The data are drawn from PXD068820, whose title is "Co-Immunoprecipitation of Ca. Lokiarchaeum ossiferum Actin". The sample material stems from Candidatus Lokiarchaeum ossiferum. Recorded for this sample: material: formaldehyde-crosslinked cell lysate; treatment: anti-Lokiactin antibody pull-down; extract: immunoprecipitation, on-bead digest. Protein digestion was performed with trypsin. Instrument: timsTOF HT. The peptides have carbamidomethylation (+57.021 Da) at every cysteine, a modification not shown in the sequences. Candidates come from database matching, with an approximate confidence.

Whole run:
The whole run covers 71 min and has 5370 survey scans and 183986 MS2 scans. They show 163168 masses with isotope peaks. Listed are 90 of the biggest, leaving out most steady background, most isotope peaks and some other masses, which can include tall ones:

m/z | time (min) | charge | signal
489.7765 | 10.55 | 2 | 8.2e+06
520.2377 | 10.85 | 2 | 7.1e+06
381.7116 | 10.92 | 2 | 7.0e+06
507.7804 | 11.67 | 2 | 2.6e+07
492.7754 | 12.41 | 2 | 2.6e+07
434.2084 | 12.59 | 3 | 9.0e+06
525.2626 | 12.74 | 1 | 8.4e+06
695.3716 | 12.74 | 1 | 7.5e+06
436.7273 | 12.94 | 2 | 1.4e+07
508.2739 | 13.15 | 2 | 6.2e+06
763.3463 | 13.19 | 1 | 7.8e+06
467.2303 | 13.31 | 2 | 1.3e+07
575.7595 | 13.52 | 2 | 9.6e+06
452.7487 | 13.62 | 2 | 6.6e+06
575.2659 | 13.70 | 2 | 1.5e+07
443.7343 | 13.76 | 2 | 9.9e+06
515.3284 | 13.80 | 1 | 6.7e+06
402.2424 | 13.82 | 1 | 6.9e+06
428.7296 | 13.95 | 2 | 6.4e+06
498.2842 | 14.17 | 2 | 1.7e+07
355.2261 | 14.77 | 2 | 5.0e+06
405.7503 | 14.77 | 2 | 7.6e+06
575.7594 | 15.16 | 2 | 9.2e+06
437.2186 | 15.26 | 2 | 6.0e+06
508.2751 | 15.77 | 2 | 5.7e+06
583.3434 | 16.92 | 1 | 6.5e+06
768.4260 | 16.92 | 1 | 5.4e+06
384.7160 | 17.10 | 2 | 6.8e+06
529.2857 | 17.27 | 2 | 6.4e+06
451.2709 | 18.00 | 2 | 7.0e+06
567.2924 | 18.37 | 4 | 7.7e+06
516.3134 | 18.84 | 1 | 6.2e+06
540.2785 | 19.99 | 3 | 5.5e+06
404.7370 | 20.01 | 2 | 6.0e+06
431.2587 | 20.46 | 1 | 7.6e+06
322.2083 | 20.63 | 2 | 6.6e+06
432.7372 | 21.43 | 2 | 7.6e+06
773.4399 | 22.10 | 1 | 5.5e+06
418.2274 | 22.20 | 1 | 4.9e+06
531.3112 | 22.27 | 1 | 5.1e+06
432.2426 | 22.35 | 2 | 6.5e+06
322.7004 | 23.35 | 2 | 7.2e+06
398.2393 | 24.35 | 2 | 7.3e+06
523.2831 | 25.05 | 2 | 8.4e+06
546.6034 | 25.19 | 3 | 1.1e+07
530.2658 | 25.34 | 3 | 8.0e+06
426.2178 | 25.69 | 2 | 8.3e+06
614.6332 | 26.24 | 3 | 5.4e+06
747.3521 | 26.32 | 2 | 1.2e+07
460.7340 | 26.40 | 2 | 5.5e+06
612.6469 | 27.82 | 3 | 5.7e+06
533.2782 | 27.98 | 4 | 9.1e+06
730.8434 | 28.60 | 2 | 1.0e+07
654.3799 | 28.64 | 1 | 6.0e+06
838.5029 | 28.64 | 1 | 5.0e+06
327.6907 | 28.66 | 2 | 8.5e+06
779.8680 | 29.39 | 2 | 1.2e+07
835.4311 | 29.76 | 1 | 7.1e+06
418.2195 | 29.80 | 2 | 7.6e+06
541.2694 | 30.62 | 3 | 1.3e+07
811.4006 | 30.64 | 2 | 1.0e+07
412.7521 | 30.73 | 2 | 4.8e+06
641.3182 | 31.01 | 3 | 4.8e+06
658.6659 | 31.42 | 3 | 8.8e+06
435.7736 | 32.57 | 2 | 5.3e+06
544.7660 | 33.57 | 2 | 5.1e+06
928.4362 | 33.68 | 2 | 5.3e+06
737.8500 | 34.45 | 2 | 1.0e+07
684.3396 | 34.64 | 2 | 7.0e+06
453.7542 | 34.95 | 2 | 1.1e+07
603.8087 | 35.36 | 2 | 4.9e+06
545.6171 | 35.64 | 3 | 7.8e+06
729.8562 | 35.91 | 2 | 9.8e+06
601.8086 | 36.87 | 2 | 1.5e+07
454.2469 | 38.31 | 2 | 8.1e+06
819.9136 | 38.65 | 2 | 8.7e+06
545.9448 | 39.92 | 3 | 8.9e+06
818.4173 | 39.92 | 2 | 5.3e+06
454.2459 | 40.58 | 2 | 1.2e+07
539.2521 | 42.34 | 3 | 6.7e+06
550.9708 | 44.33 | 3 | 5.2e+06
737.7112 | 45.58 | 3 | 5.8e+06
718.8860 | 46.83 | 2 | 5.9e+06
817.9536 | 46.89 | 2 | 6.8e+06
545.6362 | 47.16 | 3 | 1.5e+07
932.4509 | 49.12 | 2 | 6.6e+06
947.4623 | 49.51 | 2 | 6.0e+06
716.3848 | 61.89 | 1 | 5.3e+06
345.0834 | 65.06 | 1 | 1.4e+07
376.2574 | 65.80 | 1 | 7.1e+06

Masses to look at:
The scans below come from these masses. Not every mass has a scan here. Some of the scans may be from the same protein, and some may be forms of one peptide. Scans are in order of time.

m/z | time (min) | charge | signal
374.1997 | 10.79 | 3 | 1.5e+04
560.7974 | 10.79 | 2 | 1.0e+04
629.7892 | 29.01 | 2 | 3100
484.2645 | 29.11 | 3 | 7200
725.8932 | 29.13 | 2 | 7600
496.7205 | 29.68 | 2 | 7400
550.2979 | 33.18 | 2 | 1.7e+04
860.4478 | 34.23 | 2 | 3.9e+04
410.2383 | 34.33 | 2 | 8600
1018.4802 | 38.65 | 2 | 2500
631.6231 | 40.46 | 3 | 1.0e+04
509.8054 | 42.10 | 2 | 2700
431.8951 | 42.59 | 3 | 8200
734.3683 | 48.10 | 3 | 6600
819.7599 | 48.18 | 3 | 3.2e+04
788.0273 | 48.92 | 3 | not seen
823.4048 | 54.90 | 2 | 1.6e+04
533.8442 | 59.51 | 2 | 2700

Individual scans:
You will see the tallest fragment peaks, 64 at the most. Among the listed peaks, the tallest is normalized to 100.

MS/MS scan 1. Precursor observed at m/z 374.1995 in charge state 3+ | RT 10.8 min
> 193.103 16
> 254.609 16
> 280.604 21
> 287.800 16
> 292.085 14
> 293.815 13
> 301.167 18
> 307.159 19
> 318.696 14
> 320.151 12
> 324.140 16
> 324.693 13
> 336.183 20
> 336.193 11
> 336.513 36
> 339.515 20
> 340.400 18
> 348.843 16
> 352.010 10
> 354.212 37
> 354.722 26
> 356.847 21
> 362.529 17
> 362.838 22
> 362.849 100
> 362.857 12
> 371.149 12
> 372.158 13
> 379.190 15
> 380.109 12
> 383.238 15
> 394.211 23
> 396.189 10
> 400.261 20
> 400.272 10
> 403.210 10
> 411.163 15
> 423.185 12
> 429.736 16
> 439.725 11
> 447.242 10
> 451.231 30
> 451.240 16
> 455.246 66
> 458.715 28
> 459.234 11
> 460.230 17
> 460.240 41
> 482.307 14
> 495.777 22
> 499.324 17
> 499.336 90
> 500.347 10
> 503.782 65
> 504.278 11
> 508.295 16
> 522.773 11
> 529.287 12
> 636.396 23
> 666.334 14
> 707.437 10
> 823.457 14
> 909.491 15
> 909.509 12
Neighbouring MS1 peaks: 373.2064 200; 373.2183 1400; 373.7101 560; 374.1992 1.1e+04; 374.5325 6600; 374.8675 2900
Leading candidate: NPSDAHVRPK (99%)
Protein: JAB domain-containing protein (NEF87_000056, A0ABY6HMH6)
Peak assignments:
- y5++, 318.696
- y3-NH3, 383.238
- y3, 400.272
- internal SDAH, 411.163
- y8++, 455.246
- y4-NH3, 482.307
- y4, 499.336
- y9++, 503.782
- y5, 636.396
- y6, 707.437
- y8, 909.491

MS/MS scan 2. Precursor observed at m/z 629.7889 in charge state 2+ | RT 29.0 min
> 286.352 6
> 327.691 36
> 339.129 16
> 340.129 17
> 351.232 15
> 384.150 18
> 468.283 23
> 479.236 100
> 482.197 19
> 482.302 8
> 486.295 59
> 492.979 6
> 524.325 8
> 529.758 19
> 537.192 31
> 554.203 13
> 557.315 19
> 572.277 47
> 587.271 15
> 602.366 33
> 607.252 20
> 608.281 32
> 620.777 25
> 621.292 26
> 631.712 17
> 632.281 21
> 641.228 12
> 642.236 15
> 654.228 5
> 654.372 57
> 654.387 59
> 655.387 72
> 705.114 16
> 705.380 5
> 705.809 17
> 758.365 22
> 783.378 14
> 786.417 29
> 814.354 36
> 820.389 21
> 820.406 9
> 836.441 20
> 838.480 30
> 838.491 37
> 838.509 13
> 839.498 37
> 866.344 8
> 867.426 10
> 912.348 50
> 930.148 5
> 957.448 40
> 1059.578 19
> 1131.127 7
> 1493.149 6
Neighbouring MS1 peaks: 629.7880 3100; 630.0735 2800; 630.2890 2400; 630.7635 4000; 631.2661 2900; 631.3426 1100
Leading candidate: DWHDSAAELSK (99%)
Protein: Uncharacterized protein (NEF87_002918, A0ABY6HSZ6)
Peak assignments:
- y9++, 479.236
- b4, 554.203
- y10++, 572.277
- precursor-H2O++, 620.777
- b5, 641.228
- y7, 705.380
- y8, 820.406
- b8, 912.348

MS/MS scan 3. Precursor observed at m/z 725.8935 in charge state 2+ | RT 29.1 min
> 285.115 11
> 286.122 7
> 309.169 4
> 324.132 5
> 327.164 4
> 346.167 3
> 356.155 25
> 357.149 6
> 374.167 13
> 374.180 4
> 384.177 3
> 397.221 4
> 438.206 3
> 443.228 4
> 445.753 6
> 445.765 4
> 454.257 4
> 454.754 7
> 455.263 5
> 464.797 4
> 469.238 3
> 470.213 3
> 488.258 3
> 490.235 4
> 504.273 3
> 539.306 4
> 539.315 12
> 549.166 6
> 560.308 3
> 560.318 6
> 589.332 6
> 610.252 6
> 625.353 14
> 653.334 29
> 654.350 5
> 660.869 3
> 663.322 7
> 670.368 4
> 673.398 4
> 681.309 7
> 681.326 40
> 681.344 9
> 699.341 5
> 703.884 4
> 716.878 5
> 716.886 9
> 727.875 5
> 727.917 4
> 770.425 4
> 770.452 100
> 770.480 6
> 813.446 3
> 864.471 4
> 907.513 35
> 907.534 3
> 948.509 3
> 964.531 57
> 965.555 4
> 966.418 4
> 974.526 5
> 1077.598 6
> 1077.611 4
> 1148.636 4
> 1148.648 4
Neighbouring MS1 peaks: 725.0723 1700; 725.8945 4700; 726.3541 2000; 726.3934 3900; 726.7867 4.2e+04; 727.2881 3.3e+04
Leading candidate: GGSTAIGHPLGASGIR (99%)
Protein: 3-ketoacyl-CoA thiolase (NEF87_002423, A0ABY6HRK5)
Peak assignments:
- b4-H2O, 285.115
- b5-H2O, 356.155
- b5, 374.167
- y9-NH3++, 445.753
- y9++, 454.257
- b6-H2O, 469.238
- y11++, 539.315
- y6, 560.318
- y13++, 625.353
- a8, 653.334
- b8-H2O, 663.322
- y7, 673.398
- b8, 681.326
- precursor-H2O++, 716.886
- y8, 770.452
- y9, 907.513
- y10, 964.531
- y11, 1077.611
- y12, 1148.648

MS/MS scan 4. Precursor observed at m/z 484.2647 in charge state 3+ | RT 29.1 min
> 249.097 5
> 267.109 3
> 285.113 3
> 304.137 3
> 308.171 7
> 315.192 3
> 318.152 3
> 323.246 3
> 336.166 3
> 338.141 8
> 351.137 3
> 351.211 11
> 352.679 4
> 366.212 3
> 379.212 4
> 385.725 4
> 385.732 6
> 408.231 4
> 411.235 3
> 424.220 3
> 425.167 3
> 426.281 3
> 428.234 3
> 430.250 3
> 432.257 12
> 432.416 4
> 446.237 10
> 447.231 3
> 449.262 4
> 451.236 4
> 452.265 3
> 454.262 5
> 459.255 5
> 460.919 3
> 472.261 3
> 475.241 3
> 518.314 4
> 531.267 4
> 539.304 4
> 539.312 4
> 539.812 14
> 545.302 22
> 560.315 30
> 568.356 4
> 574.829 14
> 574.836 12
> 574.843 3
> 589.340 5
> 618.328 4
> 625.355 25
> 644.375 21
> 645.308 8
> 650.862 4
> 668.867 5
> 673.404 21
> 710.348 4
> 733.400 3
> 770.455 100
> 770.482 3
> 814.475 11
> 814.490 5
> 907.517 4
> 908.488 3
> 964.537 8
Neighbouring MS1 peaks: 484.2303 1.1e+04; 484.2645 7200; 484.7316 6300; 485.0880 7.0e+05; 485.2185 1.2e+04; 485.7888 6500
The same neutral mass as scan 3, at another charge and at about the same time. Recurring here: scan 3's y6, y7, y8, y9, y9++, y10, y11++ and y13++.
Leading candidate: GGSTAIGHPLGASGIR (99%)
Protein: 3-ketoacyl-CoA thiolase (NEF87_002423, A0ABY6HRK5)
Peak assignments:
- internal IGH, 308.171
- internal AIGH, 379.212
- y8++, 385.732
- y4, 432.257
- b10++, 446.237
- y9++, 454.262
- y11++, 539.312
- y6, 560.315
- y12++, 574.829
- y13++, 625.355
- y14++, 668.867
- y7, 673.404
- y8, 770.455
- y9, 907.517
- y10, 964.537

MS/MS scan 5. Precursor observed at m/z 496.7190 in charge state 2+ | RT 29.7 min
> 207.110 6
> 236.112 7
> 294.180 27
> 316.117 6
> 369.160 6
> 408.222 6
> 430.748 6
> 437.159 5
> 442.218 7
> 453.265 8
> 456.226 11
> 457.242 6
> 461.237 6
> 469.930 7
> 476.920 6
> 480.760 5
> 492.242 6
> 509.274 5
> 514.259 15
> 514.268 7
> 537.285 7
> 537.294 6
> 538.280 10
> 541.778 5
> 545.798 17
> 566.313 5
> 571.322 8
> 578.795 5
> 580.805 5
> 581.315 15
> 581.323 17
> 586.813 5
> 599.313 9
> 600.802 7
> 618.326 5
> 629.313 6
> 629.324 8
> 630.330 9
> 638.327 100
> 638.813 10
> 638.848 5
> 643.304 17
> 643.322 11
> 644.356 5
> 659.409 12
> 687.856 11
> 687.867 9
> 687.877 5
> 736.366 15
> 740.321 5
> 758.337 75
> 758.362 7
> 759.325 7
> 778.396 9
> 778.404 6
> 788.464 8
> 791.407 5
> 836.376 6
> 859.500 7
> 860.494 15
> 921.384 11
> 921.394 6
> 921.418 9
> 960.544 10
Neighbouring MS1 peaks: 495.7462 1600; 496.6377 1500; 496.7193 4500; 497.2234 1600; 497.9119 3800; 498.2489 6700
Leading candidate: AYDEGYFK (99%)
Protein: 3-ketoacyl-CoA thiolase (NEF87_002423, A0ABY6HRK5)
Peak assignments:
- a2, 207.110
- y2, 294.180
- y3, 457.242
- y4, 514.268
- y5, 643.304
- y6-H2O, 740.321
- y6, 758.337
- y7, 921.394

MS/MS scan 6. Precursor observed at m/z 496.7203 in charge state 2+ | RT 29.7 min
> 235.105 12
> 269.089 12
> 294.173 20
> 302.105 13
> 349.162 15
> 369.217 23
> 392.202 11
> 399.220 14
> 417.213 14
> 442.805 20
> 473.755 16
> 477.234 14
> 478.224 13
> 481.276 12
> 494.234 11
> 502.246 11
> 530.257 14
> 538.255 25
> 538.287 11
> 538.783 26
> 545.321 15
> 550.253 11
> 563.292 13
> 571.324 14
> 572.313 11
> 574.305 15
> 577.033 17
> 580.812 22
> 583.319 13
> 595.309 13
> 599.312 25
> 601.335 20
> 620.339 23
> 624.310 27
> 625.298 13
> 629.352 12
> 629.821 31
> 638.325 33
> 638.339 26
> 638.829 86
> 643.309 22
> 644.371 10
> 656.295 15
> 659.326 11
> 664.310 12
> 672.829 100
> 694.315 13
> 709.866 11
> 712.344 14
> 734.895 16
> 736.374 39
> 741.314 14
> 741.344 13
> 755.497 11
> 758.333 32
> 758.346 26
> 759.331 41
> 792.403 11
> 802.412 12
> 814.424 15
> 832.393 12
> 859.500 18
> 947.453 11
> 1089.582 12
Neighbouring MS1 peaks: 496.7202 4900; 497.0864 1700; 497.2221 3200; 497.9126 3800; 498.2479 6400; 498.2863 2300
Leading candidate: AYDEGYFK (90%)
Protein: 3-ketoacyl-CoA thiolase (NEF87_002423, A0ABY6HRK5)
Peak assignments:
- b2, 235.105
- y5-H2O, 625.298
- y5, 643.309
- y6-NH3, 741.314
- y6, 758.333

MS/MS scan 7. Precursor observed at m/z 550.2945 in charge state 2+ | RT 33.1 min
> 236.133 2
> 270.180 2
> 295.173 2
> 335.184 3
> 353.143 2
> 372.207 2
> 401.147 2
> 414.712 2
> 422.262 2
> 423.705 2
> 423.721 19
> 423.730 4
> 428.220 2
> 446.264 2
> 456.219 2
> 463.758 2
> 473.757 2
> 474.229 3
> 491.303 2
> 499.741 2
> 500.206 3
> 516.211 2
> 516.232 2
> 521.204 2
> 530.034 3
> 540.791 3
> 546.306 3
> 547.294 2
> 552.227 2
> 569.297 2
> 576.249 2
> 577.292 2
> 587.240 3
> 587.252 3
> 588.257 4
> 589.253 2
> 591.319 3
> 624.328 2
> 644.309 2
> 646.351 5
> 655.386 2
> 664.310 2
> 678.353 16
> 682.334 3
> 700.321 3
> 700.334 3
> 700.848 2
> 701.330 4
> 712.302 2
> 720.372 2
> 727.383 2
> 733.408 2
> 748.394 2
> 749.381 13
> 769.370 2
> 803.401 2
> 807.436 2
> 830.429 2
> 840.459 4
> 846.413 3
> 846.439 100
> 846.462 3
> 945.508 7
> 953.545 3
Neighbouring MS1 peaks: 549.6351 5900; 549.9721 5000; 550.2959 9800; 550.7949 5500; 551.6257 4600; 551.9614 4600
Leading candidate: GPVPASEMALK (99%)
Protein: 3-ketoacyl-CoA thiolase (NEF87_002423, A0ABY6HRK5)
Peak assignments:
- y8-H2O++, 414.712
- y8++, 423.721
- internal PASEM, 516.211
- internal PASEMA, 587.252
- y5, 591.319
- y6, 678.353
- y7, 749.381
- b8, 769.370
- y8, 846.439
- y9, 945.508

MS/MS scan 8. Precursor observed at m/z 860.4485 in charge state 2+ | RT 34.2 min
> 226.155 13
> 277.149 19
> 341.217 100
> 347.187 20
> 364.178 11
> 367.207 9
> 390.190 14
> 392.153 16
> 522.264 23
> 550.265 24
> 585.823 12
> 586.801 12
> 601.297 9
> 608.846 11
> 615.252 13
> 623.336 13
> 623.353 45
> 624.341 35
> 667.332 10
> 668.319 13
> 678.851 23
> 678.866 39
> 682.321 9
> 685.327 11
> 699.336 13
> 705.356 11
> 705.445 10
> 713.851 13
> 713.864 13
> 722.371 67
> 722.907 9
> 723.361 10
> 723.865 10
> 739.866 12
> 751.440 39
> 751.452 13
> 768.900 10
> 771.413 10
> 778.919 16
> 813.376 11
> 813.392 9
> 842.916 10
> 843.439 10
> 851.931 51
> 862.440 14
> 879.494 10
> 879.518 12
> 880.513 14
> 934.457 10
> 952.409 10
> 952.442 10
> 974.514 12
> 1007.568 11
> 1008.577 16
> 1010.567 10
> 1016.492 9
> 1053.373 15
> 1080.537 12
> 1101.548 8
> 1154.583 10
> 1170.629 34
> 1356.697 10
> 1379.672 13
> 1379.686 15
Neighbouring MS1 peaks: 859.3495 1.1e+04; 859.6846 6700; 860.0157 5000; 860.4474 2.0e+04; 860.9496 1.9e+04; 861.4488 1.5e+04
Leading candidate: unassigned

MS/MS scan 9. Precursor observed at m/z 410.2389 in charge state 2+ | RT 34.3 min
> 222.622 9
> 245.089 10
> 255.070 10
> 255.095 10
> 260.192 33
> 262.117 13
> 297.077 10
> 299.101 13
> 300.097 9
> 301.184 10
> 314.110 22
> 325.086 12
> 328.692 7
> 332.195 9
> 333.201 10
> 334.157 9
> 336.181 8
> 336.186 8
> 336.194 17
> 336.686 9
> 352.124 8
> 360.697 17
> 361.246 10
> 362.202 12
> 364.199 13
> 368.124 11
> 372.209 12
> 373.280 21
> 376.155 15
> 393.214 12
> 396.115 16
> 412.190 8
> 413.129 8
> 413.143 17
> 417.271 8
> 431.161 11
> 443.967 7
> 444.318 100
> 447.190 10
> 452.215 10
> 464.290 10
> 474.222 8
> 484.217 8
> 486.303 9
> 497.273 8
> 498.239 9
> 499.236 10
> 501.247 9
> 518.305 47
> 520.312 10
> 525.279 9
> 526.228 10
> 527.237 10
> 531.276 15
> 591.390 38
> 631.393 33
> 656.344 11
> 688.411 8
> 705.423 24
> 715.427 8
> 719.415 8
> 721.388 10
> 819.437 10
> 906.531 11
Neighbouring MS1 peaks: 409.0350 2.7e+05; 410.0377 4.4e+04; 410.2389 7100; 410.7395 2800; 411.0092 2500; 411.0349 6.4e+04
Leading candidate: NNFAIIK (70%) / none of these (30%)
Protein: JAB domain-containing protein (NEF87_000056, A0ABY6HMH6), if the peptide is right
Peak assignments:
- y2, 260.192
- internal FAI, 332.195
- y3, 373.280
- b3, 376.155
- y4, 444.318
- b4, 447.190
- y5, 591.390
- b6-NH3, 656.344
- y6-NH3, 688.411
- y6, 705.423

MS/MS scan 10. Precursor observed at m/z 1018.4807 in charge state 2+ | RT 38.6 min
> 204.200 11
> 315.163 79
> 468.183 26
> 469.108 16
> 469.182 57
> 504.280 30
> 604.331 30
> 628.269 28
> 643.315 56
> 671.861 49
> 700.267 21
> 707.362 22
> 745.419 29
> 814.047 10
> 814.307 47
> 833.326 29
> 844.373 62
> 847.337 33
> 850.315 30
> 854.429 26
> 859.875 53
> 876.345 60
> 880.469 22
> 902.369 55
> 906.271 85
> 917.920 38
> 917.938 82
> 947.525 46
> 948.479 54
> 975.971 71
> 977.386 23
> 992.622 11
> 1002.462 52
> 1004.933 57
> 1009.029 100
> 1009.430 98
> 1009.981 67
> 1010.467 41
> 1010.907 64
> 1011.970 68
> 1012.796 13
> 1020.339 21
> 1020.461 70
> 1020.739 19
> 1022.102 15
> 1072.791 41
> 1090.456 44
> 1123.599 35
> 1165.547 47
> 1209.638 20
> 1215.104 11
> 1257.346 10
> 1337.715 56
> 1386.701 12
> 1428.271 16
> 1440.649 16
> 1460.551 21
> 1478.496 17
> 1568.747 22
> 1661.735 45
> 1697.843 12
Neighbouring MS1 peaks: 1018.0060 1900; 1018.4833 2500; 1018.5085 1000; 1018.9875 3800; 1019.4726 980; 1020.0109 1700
Leading candidate: SNHEMTNYLSLQNETVR (99%)
Protein: Uncharacterized protein (NEF87_002918, A0ABY6HSZ6)
Peak assignments:
- b4, 468.183
- y4, 504.280
- b6, 700.267
- b7, 814.307
- y15++, 917.938
- b8, 977.386
- precursor-NH3++, 1009.981
- b9, 1090.456
- y13, 1568.747
- b14, 1661.735
- y14, 1697.843

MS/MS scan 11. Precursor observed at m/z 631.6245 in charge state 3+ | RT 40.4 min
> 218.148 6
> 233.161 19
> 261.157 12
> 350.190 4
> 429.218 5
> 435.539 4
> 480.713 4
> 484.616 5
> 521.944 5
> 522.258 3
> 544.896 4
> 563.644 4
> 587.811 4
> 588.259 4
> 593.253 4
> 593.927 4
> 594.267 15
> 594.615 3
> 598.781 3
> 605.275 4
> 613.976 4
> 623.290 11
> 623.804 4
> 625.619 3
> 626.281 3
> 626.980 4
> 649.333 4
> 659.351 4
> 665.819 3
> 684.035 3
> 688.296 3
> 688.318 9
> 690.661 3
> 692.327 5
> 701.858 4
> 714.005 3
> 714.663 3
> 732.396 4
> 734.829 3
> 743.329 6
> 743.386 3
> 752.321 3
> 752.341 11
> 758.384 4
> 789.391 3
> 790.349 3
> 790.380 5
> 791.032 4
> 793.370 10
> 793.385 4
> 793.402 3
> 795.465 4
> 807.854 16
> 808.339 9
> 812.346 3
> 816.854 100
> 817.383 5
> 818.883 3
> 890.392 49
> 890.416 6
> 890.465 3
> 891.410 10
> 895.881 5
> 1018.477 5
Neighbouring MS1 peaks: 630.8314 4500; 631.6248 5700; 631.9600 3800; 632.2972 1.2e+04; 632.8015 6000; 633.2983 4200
Leading candidate: LFEEESDHITVEDMAK (99%)
Protein: 3-ketoacyl-CoA thiolase (NEF87_002423, A0ABY6HRK5)
Peak assignments:
- y2, 218.148
- a2, 233.161
- b2, 261.157
- y9++, 522.258
- y5, 593.253
- y15+++, 593.927
- y11++, 623.290
- precursor-H2O+++, 625.619
- y6, 692.327
- y13-H2O++, 743.329
- y13++, 752.341
- y7, 793.370
- y14-H2O++, 807.854
- y14-NH3++, 808.339
- y14++, 816.854
- y15++, 890.392

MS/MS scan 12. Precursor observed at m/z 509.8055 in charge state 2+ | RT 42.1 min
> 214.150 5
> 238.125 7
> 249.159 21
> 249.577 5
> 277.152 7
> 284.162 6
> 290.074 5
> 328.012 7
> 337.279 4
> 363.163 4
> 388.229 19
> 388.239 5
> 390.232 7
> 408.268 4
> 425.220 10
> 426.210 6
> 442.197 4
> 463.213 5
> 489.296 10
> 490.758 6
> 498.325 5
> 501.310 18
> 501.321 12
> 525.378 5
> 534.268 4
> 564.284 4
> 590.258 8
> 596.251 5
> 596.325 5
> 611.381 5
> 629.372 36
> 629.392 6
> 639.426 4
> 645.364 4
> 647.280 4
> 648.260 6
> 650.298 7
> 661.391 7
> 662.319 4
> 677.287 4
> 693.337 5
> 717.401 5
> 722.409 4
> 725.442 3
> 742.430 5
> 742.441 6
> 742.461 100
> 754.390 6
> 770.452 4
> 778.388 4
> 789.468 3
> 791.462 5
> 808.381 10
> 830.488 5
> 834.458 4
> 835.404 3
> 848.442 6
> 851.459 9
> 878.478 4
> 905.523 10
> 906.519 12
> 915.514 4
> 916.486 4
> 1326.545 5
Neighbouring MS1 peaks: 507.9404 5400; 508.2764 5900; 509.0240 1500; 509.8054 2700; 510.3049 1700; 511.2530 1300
Leading candidate: LYIQLVNR (99%)
Protein: Uncharacterized protein (NEF87_002918, A0ABY6HSZ6)
Peak assignments:
- a2, 249.159
- b2, 277.152
- y3, 388.229
- b3, 390.232
- y4, 501.310
- y5, 629.372
- y6-NH3, 725.442
- y6, 742.461
- y7, 905.523

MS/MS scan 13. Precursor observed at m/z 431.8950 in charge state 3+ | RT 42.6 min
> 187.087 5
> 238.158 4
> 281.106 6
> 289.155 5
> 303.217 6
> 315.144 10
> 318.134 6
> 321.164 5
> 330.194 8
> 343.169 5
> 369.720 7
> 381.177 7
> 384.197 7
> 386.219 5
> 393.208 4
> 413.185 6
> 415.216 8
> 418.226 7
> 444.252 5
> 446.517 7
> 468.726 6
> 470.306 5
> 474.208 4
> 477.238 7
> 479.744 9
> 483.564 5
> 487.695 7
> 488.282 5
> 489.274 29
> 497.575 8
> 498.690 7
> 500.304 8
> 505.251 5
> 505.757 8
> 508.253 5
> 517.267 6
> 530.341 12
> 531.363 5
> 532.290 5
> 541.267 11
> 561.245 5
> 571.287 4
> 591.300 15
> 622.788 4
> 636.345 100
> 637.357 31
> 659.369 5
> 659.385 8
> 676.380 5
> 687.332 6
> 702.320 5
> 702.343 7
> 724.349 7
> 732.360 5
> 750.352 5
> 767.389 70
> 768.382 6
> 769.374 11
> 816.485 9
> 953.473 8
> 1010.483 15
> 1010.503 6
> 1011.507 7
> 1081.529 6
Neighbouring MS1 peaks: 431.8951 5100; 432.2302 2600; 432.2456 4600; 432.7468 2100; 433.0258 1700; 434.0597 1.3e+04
Leading candidate: IVAGWMFADRK (99%)
Protein: JAB domain-containing protein (NEF87_000056, A0ABY6HMH6)
Peak assignments:
- y2, 303.217
- internal AGW, 315.144
- y6++, 384.197
- y7-NH3++, 468.726
- y7++, 477.238
- y4, 489.274
- y8++, 505.757
- y9++, 541.267
- y5, 636.345
- y6-NH3, 750.352
- y6, 767.389
- y7, 953.473
- y8, 1010.483
- y9, 1081.529

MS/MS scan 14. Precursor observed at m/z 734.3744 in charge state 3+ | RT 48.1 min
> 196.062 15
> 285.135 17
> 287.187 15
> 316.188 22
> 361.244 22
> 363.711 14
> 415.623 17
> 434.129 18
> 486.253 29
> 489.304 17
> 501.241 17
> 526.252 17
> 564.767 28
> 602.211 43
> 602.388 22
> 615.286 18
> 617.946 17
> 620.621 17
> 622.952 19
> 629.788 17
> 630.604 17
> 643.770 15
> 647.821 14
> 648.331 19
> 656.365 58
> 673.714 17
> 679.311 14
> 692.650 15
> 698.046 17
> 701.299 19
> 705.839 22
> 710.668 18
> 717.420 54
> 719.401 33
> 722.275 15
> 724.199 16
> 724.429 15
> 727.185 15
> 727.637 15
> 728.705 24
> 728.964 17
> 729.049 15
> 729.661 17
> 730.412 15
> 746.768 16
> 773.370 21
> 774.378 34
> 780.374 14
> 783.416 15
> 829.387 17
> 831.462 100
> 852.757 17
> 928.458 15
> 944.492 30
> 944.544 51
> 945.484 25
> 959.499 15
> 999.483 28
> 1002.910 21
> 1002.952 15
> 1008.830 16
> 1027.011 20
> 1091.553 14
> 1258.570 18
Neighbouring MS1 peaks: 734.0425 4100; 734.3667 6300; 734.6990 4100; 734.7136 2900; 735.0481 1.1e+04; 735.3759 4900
Leading candidate: GIKEDLPMDEEINDIQLTK (99%)
Protein: Uncharacterized protein (NEF87_002918, A0ABY6HSZ6)
Peak assignments:
- y3, 361.244
- y4, 489.304
- b5-NH3, 526.252
- b10++, 564.767
- internal PMDEE, 602.211
- y5, 602.388
- b6, 656.365
- y6, 717.420
- precursor-NH3+++, 728.705
- y13++, 773.370
- y7, 831.462
- y8, 944.544
- b9, 999.483

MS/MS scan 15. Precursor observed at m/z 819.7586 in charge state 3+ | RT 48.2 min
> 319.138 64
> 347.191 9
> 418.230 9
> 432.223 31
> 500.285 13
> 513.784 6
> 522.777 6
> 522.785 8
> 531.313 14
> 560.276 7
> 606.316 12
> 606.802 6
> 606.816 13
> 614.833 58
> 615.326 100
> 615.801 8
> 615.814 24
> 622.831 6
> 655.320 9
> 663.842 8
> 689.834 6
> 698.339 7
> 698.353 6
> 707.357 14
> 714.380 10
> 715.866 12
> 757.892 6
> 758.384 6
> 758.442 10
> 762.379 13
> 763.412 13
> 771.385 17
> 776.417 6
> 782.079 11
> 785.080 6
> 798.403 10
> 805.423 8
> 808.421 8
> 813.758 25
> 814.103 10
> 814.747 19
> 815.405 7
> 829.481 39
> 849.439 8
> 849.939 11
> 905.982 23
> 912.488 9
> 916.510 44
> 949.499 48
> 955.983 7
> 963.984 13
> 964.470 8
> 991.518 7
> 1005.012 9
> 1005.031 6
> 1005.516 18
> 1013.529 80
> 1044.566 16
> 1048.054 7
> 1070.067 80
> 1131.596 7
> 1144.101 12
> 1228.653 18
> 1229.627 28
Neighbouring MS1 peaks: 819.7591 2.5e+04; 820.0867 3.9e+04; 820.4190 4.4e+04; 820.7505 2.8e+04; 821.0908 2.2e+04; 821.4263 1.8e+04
Leading candidate: no reliable match

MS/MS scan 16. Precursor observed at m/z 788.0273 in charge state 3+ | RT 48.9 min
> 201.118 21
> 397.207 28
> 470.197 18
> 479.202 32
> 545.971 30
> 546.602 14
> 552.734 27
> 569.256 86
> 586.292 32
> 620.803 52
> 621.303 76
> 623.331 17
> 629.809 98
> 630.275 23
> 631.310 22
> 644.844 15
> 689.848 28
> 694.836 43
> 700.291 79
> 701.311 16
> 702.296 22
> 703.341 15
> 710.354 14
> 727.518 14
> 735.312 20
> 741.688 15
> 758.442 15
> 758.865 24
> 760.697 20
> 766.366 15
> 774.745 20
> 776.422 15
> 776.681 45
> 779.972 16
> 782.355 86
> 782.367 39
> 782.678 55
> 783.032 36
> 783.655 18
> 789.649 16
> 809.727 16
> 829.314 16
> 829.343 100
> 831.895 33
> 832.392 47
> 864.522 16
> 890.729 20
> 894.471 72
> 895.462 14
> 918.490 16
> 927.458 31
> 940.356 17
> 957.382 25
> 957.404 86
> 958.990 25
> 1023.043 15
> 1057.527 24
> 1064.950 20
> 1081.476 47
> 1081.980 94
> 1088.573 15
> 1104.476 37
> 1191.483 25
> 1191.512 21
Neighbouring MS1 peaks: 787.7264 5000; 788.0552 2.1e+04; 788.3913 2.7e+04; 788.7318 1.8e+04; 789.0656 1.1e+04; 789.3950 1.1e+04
Leading candidate: TVSVQHEIYNSFQEMGDSYK (99%)
Protein: Uncharacterized protein (NEF87_002918, A0ABY6HSZ6)
Peak assignments:
- y3, 397.207
- y8-H2O++, 470.197
- y8++, 479.202
- y9++, 552.734
- y5, 569.256
- b10++, 586.292
- b11-H2O++, 620.803
- b11-NH3++, 621.303
- b11++, 629.809
- b12-NH3++, 694.836
- y6, 700.291
- b12++, 703.341
- b13-NH3++, 758.865
- precursor-NH3+++, 782.355
- y7, 829.343
- b14++, 831.895
- b14++ 13C, 832.392
- b8, 894.471
- y8-NH3, 940.356
- y8, 957.404
- b9, 1057.527
- y18++, 1081.476
- y18++ 13C, 1081.980
- y9, 1104.476
- y10, 1191.512

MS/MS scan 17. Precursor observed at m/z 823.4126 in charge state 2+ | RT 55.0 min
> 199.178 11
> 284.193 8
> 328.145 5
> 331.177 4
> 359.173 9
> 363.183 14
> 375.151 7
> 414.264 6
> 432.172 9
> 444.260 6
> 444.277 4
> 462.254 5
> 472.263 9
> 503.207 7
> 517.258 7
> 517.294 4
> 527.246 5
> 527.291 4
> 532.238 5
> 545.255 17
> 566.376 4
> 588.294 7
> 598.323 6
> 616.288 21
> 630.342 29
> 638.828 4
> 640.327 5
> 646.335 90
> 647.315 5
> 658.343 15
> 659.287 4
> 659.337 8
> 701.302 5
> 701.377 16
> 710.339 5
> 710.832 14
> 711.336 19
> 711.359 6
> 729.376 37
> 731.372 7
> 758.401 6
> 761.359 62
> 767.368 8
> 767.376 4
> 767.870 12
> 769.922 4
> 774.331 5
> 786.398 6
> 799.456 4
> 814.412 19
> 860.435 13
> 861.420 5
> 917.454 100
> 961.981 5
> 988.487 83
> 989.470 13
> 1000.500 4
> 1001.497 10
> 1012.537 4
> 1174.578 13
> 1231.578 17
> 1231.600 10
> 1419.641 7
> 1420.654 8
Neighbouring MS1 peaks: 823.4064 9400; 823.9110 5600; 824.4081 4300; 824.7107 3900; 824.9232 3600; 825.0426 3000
Leading candidate: IIGMGWAGVDPSVMGR (99%)
Protein: 3-ketoacyl-CoA thiolase (NEF87_002423, A0ABY6HRK5)
Peak assignments:
- a2, 199.178
- b3, 284.193
- internal IGMG, 359.173
- y3, 363.183
- internal MGW, 375.151
- internal GMGW, 432.172
- y4, 462.254
- b5, 472.263
- y12++, 616.288
- a6, 630.342
- b6-H2O, 640.327
- y6, 646.335
- b6, 658.343
- a7, 701.377
- y14++, 710.339
- b7-H2O, 711.359
- b7, 729.376
- a8, 758.401
- y7, 761.359
- b8, 786.398
- precursor-H2O++, 814.412
- y8, 860.435
- y9, 917.454
- y10, 988.487
- b10, 1000.500
- y11, 1174.578
- y12, 1231.578
- y14, 1419.641
- y14 13C, 1420.654

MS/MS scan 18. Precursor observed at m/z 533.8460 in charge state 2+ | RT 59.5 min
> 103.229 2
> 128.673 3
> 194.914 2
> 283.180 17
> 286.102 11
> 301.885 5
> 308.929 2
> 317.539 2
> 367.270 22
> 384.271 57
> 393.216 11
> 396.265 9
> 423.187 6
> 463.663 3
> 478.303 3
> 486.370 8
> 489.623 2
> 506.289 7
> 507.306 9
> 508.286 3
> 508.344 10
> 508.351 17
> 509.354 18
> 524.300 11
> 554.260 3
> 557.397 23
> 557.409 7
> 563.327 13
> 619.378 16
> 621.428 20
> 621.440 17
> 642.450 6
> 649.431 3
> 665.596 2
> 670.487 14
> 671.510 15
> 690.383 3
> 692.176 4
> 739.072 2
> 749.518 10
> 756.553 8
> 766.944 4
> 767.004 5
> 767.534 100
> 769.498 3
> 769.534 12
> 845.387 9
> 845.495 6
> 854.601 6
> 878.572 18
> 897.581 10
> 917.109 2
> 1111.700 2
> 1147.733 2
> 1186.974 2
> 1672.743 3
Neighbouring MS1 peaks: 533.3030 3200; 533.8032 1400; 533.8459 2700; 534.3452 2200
Leading candidate: GLEPLAILIK (70%) / none of these (30%)
Protein: Polyribonucleotide nucleotidyltransferase (NEF87_004469, A0ABY6I036), if the peptide is right
Peak assignments:
- y7++, 384.271
- y4, 486.370
- internal PLAIL, 508.344
- y5, 557.397
- b6-H2O, 563.327
- internal PLAILI, 621.428
- y6, 670.487
- y7, 767.534
- y8-H2O, 878.572

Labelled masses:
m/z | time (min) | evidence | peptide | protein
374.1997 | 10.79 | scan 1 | NPSDAHVRPK | JAB domain-containing protein (A0ABY6HMH6)
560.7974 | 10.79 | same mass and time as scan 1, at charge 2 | NPSDAHVRPK | JAB domain-containing protein (A0ABY6HMH6)
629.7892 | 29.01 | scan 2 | DWHDSAAELSK | Uncharacterized protein (A0ABY6HSZ6)
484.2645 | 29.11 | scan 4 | GGSTAIGHPLGASGIR | 3-ketoacyl-CoA thiolase (A0ABY6HRK5)
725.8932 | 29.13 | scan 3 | GGSTAIGHPLGASGIR | 3-ketoacyl-CoA thiolase (A0ABY6HRK5)
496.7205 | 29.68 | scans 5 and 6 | AYDEGYFK | 3-ketoacyl-CoA thiolase (A0ABY6HRK5)
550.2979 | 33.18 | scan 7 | GPVPASEMALK | 3-ketoacyl-CoA thiolase (A0ABY6HRK5)
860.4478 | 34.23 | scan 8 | unknown | -
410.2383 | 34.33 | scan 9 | NNFAIIK (uncertain) | JAB domain-containing protein (A0ABY6HMH6), if the peptide is right
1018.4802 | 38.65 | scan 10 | SNHEMTNYLSLQNETVR | Uncharacterized protein (A0ABY6HSZ6)
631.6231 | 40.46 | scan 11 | LFEEESDHITVEDMAK | 3-ketoacyl-CoA thiolase (A0ABY6HRK5)
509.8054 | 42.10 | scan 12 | LYIQLVNR | Uncharacterized protein (A0ABY6HSZ6)
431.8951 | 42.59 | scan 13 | IVAGWMFADRK | JAB domain-containing protein (A0ABY6HMH6)
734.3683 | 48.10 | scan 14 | GIKEDLPMDEEINDIQLTK | Uncharacterized protein (A0ABY6HSZ6)
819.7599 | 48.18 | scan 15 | unknown | -
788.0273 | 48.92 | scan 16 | TVSVQHEIYNSFQEMGDSYK | Uncharacterized protein (A0ABY6HSZ6)
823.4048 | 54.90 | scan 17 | IIGMGWAGVDPSVMGR | 3-ketoacyl-CoA thiolase (A0ABY6HRK5)
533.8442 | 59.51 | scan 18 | GLEPLAILIK (uncertain) | Polyribonucleotide nucleotidyltransferase (A0ABY6I036), if the peptide is right

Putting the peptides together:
- Scans 1 and 13: 2 peptides of JAB domain-containing protein (NEF87_000056, A0ABY6HMH6). These scans cover residues 32-42 and 56-65 of its 152 residues. Scan 9 may belong here too.
- Scans 2, 10, 12, 14 and 16: 5 peptides of Uncharacterized protein (NEF87_002918, A0ABY6HSZ6). These scans cover residues 2-20, 50-74, 97-116 and 138-148 of its 211 residues.
- Scans 3, 4, 5, 6, 7, 11 and 17: 5 peptides of 3-ketoacyl-CoA thiolase (NEF87_002423, A0ABY6HRK5). These scans cover residues 178-193, 205-212, 317-343 and 383-398 of its 436 residues.